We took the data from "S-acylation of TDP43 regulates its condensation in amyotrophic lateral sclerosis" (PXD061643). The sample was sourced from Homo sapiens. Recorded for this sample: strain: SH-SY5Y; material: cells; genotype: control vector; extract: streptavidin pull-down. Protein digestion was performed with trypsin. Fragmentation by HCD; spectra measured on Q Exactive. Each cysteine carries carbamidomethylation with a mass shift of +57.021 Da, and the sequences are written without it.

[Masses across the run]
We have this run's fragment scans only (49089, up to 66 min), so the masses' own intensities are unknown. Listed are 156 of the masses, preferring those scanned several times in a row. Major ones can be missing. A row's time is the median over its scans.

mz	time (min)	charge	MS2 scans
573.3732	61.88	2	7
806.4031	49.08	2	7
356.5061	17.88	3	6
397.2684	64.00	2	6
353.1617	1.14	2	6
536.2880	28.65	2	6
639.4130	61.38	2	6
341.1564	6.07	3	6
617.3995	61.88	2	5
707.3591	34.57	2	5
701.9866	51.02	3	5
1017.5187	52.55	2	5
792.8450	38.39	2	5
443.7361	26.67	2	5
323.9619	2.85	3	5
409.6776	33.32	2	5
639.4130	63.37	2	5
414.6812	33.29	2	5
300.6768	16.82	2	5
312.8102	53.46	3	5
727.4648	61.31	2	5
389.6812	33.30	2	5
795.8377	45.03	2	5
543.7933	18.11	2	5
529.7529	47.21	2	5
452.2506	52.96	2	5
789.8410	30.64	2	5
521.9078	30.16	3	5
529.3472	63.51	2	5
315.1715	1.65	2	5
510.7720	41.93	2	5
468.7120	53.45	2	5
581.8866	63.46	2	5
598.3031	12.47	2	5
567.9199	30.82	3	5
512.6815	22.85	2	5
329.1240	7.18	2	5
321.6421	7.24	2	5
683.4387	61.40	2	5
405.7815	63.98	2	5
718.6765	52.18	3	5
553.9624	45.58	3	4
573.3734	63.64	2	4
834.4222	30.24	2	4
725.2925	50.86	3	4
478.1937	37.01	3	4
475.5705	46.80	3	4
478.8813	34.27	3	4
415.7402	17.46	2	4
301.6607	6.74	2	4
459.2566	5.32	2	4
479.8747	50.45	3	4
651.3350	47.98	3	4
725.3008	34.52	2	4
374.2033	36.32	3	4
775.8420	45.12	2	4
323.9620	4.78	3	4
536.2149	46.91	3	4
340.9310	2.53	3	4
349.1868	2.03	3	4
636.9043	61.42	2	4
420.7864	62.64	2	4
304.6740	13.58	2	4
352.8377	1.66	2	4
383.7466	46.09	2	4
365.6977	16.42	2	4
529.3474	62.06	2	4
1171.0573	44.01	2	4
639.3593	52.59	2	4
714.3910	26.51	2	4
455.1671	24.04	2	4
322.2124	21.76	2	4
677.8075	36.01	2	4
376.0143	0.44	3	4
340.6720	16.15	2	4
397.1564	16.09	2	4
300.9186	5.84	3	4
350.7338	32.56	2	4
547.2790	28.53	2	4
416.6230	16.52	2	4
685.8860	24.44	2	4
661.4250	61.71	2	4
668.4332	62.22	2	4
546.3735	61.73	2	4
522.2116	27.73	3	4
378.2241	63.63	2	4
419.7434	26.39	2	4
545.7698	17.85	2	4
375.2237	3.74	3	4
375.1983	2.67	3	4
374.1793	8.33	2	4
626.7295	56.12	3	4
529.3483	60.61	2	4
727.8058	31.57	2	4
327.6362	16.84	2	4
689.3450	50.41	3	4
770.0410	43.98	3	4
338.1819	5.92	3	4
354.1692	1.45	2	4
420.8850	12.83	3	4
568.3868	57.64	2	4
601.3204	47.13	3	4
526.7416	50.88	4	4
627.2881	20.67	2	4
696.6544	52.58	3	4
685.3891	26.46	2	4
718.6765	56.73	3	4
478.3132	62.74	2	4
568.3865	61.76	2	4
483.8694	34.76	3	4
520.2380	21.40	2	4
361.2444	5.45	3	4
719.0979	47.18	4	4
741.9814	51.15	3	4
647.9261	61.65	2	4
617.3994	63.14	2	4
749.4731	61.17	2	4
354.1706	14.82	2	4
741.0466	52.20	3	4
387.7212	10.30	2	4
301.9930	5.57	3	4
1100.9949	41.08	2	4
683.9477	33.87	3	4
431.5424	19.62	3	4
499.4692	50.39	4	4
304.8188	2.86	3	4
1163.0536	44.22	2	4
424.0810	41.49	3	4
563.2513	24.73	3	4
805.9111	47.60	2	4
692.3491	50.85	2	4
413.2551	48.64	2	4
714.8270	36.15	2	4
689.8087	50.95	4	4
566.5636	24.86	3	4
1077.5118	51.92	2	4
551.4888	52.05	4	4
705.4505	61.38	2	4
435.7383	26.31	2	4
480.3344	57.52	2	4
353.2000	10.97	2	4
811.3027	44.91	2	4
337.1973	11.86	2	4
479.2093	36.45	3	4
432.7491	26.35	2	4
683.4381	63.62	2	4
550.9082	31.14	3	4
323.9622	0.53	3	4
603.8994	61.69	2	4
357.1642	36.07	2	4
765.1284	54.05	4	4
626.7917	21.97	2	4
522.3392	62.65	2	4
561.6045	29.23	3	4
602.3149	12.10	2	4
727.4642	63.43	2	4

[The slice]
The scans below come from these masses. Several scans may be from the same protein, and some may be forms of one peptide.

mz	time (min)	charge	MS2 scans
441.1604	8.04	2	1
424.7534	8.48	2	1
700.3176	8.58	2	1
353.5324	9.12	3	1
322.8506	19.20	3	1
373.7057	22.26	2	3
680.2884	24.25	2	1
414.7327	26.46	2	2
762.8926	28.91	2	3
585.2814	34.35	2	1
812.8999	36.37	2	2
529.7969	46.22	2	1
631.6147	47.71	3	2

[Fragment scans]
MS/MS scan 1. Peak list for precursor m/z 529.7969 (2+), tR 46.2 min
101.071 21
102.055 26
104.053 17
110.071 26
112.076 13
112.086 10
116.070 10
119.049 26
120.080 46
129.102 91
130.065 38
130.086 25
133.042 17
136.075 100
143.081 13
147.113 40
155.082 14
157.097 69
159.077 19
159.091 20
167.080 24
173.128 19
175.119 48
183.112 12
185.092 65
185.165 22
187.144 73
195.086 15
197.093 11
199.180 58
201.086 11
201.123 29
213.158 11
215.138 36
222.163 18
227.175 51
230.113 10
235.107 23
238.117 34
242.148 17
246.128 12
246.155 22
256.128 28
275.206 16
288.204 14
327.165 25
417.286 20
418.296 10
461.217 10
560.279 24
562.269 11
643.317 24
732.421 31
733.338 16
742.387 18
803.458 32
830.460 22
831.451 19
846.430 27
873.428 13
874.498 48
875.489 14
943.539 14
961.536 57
Best candidate: PSAASIDAAKK
Assignment confidence: 99%
Fragment matches: y1-H2O+ = 129.102; y1-NH3+ = 130.086; y1+ = 147.113; a2+ = 157.097; b2-H2O+ = 167.080; b2+ = 185.092; int. SAA = 230.113; b3-H2O+ = 238.117; b3+ = 256.128; y2+ = 275.206; b4+ = 327.165; y4+ = 417.286; y7+ = 732.421; y8+ = 803.458; y9+ = 874.498; y10+ = 961.536

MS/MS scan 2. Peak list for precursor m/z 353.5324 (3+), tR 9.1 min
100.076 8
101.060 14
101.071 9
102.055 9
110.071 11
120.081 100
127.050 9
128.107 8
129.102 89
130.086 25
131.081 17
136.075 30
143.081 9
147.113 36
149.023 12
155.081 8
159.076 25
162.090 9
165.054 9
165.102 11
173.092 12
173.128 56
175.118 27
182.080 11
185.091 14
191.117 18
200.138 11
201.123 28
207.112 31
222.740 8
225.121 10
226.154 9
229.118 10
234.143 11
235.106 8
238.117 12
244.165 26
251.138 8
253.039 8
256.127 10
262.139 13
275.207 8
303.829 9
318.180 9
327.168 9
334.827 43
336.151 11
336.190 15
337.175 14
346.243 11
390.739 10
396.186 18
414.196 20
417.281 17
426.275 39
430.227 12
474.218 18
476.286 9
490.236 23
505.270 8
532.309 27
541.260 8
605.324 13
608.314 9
The same neutral mass as scan 1, in a different charge state, but 37 min earlier. Shared peaks include that scan's b2+, b3+, b4+, y1+, y2+ and y4+.
Best candidate: PSAASIDAAKK
Assignment confidence: 99%
Fragment matches: y1-H2O+ = 129.102; y1-NH3+ = 130.086; y1+ = 147.113; b2+ = 185.091; b3-H2O+ = 238.117; b3+ = 256.127; y2+ = 275.207; b4+ = 327.168; y3+ = 346.243; b5-H2O+ = 396.186; b5+ = 414.196; y4+ = 417.281; y5+ = 532.309

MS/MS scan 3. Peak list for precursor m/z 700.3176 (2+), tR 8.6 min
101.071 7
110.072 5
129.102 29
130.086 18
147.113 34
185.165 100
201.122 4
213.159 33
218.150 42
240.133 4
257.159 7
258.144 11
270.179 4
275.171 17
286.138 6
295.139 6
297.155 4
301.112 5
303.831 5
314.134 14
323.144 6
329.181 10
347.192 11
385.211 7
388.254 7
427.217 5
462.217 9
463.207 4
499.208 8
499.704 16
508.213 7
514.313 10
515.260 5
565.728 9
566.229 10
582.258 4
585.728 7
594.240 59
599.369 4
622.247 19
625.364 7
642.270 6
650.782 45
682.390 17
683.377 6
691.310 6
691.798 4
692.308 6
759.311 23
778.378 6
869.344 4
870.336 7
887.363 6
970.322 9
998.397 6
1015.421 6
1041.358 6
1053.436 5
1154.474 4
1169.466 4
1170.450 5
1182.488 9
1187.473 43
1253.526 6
Best candidate: VLGDQQHCDEAK
Assignment confidence: 99%
Fragment matches: Q immonium = 101.071; H immonium = 110.072; y1-H2O+ = 129.102; y1-NH3+ = 130.086; y1+ = 147.113; a2+ = 185.165; y2-NH3+ = 201.122; b2+ = 213.159; y2+ = 218.150; b3+ = 270.179; int. LGD = 286.138; int. GDQ = 301.112; y3-H2O+ = 329.181; y3+ = 347.192; b4+ = 385.211; y4+ = 462.217; y8-H2O++ = 499.208; y8-NH3++ = 499.704; y8++ = 508.213; y9++ = 565.728; y9++ 13C = 566.229; y10-NH3++ = 585.728; y10++ = 594.240; y5+ = 622.247; y11-NH3++ = 642.270; y11++ = 650.782; precursor-H2O++ = 691.310; precursor-NH3++ = 691.798; y6+ = 759.311; b7+ = 778.378; y7-H2O+ = 869.344; y7-NH3+ = 870.336; y7+ = 887.363; y8-NH3+ = 998.397; y8+ = 1015.421; b9+ = 1053.436; y10-H2O+ = 1169.466; y10-NH3+ = 1170.450; b10+ = 1182.488; y10+ = 1187.473; b11+ = 1253.526

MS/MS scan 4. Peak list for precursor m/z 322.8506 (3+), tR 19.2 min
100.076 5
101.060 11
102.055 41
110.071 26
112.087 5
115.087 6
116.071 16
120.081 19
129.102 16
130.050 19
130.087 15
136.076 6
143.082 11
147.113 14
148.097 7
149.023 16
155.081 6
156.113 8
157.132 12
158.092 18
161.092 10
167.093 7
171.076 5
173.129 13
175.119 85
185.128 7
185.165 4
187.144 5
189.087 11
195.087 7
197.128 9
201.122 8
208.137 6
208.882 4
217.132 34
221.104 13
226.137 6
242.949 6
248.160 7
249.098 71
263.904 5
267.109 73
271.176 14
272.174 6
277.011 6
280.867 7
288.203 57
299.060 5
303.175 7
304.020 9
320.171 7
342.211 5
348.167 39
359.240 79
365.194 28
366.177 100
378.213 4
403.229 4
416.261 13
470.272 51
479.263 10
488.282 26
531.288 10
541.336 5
Best candidate: EHVIEALR
Assignment confidence: 99%
Fragment matches: a1+ = 102.055; H immonium = 110.071; R-NH3 immonium = 112.087; int. AL-CO = 157.132; y1-NH3+ = 158.092; y1+ = 175.119; int. AL = 185.128; b2-H2O+ = 249.098; b2+ = 267.109; y2-NH3+ = 271.176; y2+ = 288.203; y3-NH3+ = 342.211; b3-H2O+ = 348.167; y3+ = 359.240; b3+ = 366.177; y4-H2O+ = 470.272; b4+ = 479.263; y4+ = 488.282

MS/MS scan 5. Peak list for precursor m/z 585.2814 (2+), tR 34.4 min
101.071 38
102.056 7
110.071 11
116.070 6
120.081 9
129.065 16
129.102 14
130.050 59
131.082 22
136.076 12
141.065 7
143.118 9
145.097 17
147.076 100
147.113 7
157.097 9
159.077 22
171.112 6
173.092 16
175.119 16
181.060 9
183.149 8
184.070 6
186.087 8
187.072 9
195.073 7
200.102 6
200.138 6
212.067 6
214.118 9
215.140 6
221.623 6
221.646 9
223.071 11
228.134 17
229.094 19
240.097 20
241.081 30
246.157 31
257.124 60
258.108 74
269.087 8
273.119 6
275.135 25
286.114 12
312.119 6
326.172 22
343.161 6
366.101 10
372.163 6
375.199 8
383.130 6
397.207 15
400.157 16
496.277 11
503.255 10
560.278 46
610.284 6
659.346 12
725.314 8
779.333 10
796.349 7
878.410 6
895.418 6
Best candidate: NNGNPLDAVQQ
Assignment confidence: 99%
Fragment matches: Q immonium = 101.071; y1-H2O+ = 129.065; y1-NH3+ = 130.050; int. AV-CO = 143.118; y1+ = 147.076; int. DA-CO = 159.077; int. AV = 171.112; int. DA = 187.072; int. VQ-CO = 200.138; b2-NH3+ = 212.067; int. VQ = 228.134; b2+ = 229.094; y2-H2O+ = 257.124; y2-NH3+ = 258.108; b3-NH3+ = 269.087; y2+ = 275.135; b3+ = 286.114; int. PLD = 326.172; a4+ = 372.163; b4-NH3+ = 383.130; int. PLDA = 397.207; b4+ = 400.157; int. PLDAV = 496.277; y5+ = 560.278; b6+ = 610.284; b7+ = 725.314; b8-NH3+ = 779.333; b8+ = 796.349; b9-NH3+ = 878.410; b9+ = 895.418

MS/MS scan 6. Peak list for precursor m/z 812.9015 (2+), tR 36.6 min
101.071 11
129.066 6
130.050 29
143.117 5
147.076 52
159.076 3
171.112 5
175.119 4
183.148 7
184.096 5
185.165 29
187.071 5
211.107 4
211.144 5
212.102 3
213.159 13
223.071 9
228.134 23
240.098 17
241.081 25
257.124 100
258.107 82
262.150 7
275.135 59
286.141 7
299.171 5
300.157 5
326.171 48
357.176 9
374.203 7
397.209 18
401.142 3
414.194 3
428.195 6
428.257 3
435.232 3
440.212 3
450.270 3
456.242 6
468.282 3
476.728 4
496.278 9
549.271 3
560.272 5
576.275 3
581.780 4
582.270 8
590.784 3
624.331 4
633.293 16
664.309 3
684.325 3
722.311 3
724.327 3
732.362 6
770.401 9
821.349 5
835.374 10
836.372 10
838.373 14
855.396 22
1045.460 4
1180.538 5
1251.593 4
Against scan 5, this peptide measures about 455.24 Da heavier. Shared peaks include that scan's y1+, y2+ and y5+. Moved by the same mass: scan 5's b2+ to 684.325 (b6+ here), b4+ to 855.396 (b8+ here), b8+ to 1251.593 (b12+ here).
Best candidate: K[Succinyl]AGVNNGNPLDAVQQ
Assignment confidence: 90%
Fragment matches: Q immonium = 101.071; y1-H2O+ = 129.066; y1-NH3+ = 130.050; int. AV-CO = 143.117; y1+ = 147.076; int. DA-CO = 159.076; int. AV = 171.112; int. PL-CO = 183.148; int. DA = 187.071; int. PL = 211.144; int. NP = 212.102; int. VQ = 228.134; y2-H2O+ = 257.124; y2-NH3+ = 258.107; y2+ = 275.135; int. DAV = 286.141; int. AVQ = 299.171; b2+ = 300.157; int. PLD = 326.171; b3+ = 357.176; y3+ = 374.203; int. PLDA = 397.209; b8++ = 428.195; int. NPLD = 440.212; b4+ = 456.242; b9++ = 476.728; int. PLDAV = 496.278; y5+ = 560.272; b11-H2O++ = 581.780; b11-NH3++ = 582.270; b11++ = 590.784; int. PLDAVQ = 624.331; b6+ = 684.325; b7-NH3+ = 724.327; y7+ = 770.401; b8-NH3+ = 838.373; b8+ = 855.396; b12+ = 1251.593

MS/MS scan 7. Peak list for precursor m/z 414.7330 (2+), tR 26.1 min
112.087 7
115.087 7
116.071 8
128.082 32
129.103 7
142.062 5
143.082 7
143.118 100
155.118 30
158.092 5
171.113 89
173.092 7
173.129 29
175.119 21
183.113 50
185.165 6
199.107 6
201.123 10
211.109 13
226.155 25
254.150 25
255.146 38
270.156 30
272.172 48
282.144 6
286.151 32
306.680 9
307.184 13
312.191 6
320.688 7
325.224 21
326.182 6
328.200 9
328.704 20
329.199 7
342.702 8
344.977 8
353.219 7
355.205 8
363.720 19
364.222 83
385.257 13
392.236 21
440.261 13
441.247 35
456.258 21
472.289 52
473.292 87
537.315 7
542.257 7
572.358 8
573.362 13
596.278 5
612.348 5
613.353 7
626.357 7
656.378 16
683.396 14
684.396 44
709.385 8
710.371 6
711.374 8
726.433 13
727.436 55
Best candidate: DIQSLPR
Assignment confidence: 65%
Fragment matches: R-NH3 immonium = 112.087; y1-NH3+ = 158.092; y1+ = 175.119; a2+ = 201.123; b2-H2O+ = 211.109; y2-NH3+ = 255.146; y2+ = 272.172; y3+ = 385.257; y4+ = 472.289

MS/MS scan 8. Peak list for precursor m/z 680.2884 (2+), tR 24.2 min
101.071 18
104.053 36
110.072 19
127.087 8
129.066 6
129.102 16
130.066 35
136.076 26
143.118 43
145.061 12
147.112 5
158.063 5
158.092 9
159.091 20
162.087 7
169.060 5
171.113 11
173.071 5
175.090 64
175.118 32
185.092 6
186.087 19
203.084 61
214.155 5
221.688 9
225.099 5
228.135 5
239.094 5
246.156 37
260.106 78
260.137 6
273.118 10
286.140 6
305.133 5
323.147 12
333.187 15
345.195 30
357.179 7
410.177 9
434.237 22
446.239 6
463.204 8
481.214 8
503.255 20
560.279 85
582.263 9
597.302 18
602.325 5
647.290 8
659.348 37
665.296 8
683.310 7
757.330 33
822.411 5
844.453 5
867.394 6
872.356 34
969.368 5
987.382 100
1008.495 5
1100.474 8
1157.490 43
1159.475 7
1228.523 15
Best candidate: MAGIDDCYTSAR
Assignment confidence: 99%
Fragment matches: int. AG-CO = 101.071; M immonium = 104.053; int. AG = 129.066; Y immonium = 136.076; int. GI-CO = 143.118; y1-NH3+ = 158.092; int. GI = 171.113; a2+ = 175.090; y1+ = 175.118; b2+ = 203.084; y2+ = 246.156; b3+ = 260.106; int. GID = 286.140; y3+ = 333.187; int. AGID = 357.179; y4+ = 434.237; y5+ = 597.302; y6+ = 757.330; y7+ = 872.356; y8-H2O+ = 969.368; y8+ = 987.382; y9+ = 1100.474; y10+ = 1157.490; y11+ = 1228.523

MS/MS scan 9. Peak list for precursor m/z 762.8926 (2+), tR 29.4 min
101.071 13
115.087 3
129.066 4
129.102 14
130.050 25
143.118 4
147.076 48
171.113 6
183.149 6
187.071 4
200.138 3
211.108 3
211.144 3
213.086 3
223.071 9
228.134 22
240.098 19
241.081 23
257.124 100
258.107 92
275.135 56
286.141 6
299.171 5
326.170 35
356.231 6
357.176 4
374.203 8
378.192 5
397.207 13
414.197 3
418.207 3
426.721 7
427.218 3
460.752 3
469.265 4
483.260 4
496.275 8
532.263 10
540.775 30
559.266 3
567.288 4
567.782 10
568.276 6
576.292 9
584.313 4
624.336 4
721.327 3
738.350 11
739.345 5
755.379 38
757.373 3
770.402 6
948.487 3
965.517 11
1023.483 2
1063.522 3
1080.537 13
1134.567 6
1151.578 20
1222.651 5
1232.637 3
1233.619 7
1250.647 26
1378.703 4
Relative to scan 6, this peptide measures about 100.02 Da lighter. The peaks in common include scan 6's y1+, y2+, y3+ and y7+. Shifted by that mass, divided by the ion's charge: scan 6's b2+ to 200.138, b4+ to 356.231, b6+ to 584.313, b8+ to 755.379, b8++ to 378.192.
Best candidate: KAGVNNGNPLDAVQQ
Assignment confidence: 99%
Fragment matches: Q immonium = 101.071; y1-H2O+ = 129.066; y1-NH3+ = 130.050; int. AV-CO = 143.118; y1+ = 147.076; int. AV = 171.113; int. PL-CO = 183.149; int. DA = 187.071; b2+ = 200.138; int. PL = 211.144; int. VQ = 228.134; y2-H2O+ = 257.124; y2-NH3+ = 258.107; y2+ = 275.135; int. DAV = 286.141; int. AVQ = 299.171; int. PLD = 326.170; b4+ = 356.231; y3-NH3+ = 357.176; y3+ = 374.203; b8++ = 378.192; int. PLDA = 397.207; int. DAVQ = 414.197; b9-NH3++ = 418.207; b9++ = 426.721; b10++ = 483.260; int. PLDAV = 496.275; b11-NH3++ = 532.263; b11++ = 540.775; b6-NH3+ = 567.288; b12-NH3++ = 567.782; b12++ = 576.292; b6+ = 584.313; int. PLDAVQ = 624.336; b8-NH3+ = 738.350; b8+ = 755.379; y7+ = 770.402; b10-NH3+ = 948.487; b10+ = 965.517; b11-NH3+ = 1063.522; b11+ = 1080.537; b12+ = 1151.578; a13+ = 1222.651; b13-H2O+ = 1232.637; b13-NH3+ = 1233.619; b13+ = 1250.647; b14+ = 1378.703

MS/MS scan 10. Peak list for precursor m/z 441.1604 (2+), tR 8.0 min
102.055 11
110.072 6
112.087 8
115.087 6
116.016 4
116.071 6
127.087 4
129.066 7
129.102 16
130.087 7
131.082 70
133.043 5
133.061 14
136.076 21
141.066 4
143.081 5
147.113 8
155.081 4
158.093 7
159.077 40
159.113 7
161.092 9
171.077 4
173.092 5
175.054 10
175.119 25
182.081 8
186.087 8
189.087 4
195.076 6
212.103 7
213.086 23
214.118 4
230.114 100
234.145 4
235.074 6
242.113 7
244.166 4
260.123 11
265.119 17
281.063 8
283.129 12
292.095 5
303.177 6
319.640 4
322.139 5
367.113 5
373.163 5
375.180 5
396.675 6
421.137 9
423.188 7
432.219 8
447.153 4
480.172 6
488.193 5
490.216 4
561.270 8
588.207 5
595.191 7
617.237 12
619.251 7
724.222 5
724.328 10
Best candidate: M[Oxidation]SGECAPN
Assignment confidence: 99%
Fragment matches: E immonium = 102.055; C(cam) immonium = 133.043; y1+ = 133.061; b2-CH4SO+ = 171.077; y2-H2O+ = 212.103; y2-NH3+ = 213.086; y2+ = 230.114; b2+ = 235.074; b3+ = 292.095; b4+ = 421.137; b6-CH4SO+ = 588.207

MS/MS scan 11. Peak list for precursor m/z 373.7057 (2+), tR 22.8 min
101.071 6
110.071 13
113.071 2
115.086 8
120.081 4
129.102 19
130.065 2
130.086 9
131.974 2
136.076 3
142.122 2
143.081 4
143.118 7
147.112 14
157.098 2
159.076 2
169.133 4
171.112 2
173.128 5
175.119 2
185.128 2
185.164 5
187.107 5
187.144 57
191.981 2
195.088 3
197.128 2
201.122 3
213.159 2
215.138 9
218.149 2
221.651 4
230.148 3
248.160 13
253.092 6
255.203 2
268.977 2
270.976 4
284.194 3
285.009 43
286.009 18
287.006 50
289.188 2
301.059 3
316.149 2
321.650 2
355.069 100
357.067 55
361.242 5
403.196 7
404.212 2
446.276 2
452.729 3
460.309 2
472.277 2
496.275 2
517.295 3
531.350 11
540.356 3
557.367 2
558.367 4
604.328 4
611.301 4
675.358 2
Best candidate: AASIDAAK
Assignment confidence: 90%
Fragment matches: a2+ = 115.086; y1-H2O+ = 129.102; y1-NH3+ = 130.086; b2+ = 143.081; y1+ = 147.112; y2-NH3+ = 201.122; y2+ = 218.149; y3+ = 289.188; y4+ = 404.212; y5+ = 517.295; y6+ = 604.328; y7+ = 675.358

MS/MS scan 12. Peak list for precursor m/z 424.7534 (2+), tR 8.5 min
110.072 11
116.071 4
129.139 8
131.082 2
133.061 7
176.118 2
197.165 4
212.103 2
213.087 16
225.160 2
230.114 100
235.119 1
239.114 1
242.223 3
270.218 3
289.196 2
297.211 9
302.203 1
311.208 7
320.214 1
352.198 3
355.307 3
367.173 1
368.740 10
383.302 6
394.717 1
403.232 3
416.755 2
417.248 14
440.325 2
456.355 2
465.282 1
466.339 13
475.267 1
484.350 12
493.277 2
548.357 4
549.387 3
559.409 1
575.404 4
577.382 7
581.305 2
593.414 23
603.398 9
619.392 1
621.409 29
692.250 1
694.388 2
Best candidate: not identified

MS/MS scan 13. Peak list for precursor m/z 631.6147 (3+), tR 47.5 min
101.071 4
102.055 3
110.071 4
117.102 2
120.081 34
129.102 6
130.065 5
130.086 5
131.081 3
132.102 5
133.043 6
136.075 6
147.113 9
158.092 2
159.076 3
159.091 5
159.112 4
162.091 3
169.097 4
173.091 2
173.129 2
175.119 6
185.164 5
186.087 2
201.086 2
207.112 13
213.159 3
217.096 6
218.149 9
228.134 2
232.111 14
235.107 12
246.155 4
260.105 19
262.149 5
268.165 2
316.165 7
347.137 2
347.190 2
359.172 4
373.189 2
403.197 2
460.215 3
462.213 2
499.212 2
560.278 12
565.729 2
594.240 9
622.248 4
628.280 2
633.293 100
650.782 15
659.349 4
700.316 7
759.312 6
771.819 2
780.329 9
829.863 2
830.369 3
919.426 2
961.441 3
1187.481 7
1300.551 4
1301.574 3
Against scan 3, the neutral mass is about 493.20 Da heavier. Recurring here: scan 3's y3+, y4+, y5+, y6+, y9++, y10+, y10++ and y11++.
Best candidate: FSVCVLGDQQHCDEAK
Assignment confidence: 99%
Fragment matches: Q immonium = 101.071; E immonium = 102.055; H immonium = 110.071; F immonium = 120.081; y1-H2O+ = 129.102; y1-NH3+ = 130.086; C(cam) immonium = 133.043; y1+ = 147.113; a2+ = 207.112; b2-H2O+ = 217.096; y2+ = 218.149; b2+ = 235.107; b3-H2O+ = 316.165; int. SVC = 347.137; y3+ = 347.190; int. VCV = 359.172; int. CVL = 373.189; y4+ = 462.213; y8-H2O++ = 499.212; y9++ = 565.729; y10++ = 594.240; y5+ = 622.248; y11++ = 650.782; y12++ = 700.316; y6+ = 759.312; y13-NH3++ = 771.819; y13++ = 780.329; y14++ = 829.863; y14++ 13C = 830.369; y10+ = 1187.481; y11+ = 1300.551

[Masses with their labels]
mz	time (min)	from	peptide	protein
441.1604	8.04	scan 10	M[Oxidation]SGECAPN	KRT1 (or a close relative), a contaminant
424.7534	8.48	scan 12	not assigned	-
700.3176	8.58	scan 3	VLGDQQHCDEAK	RPL10A
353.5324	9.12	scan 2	PSAASIDAAKK	Streptavidin (P22629) of Streptomyces avidinii, a contaminant
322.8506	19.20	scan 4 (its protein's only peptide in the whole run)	EHVIEALR	RPL10 (or a close relative) (rests on one peptide)
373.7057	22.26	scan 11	AASIDAAK	Streptavidin (P22629) of Streptomyces avidinii, a contaminant
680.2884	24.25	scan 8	MAGIDDCYTSAR	RPS2
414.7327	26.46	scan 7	DIQSLPR (uncertain)	-
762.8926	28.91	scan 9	KAGVNNGNPLDAVQQ	Streptavidin (P22629) of Streptomyces avidinii, a contaminant
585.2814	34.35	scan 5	NNGNPLDAVQQ	Streptavidin (P22629) of Streptomyces avidinii, a contaminant
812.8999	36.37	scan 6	K[Succinyl]AGVNNGNPLDAVQQ	Streptavidin (P22629) of Streptomyces avidinii, a contaminant
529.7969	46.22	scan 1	PSAASIDAAKK	Streptavidin (P22629) of Streptomyces avidinii, a contaminant
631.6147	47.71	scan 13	FSVCVLGDQQHCDEAK	RPL10A

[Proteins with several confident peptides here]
- Scans 1, 2, 5, 6, 9 and 11: 4 peptides of Streptavidin (P22629, Streptomyces avidinii), a common contaminant. These scans cover residues 159-183 of its 183 residues.
- Scans 3 and 13: 2 peptides of Large ribosomal subunit protein uL1 (RPL10A, P62906). These scans cover residues 63-78 of its 217 residues.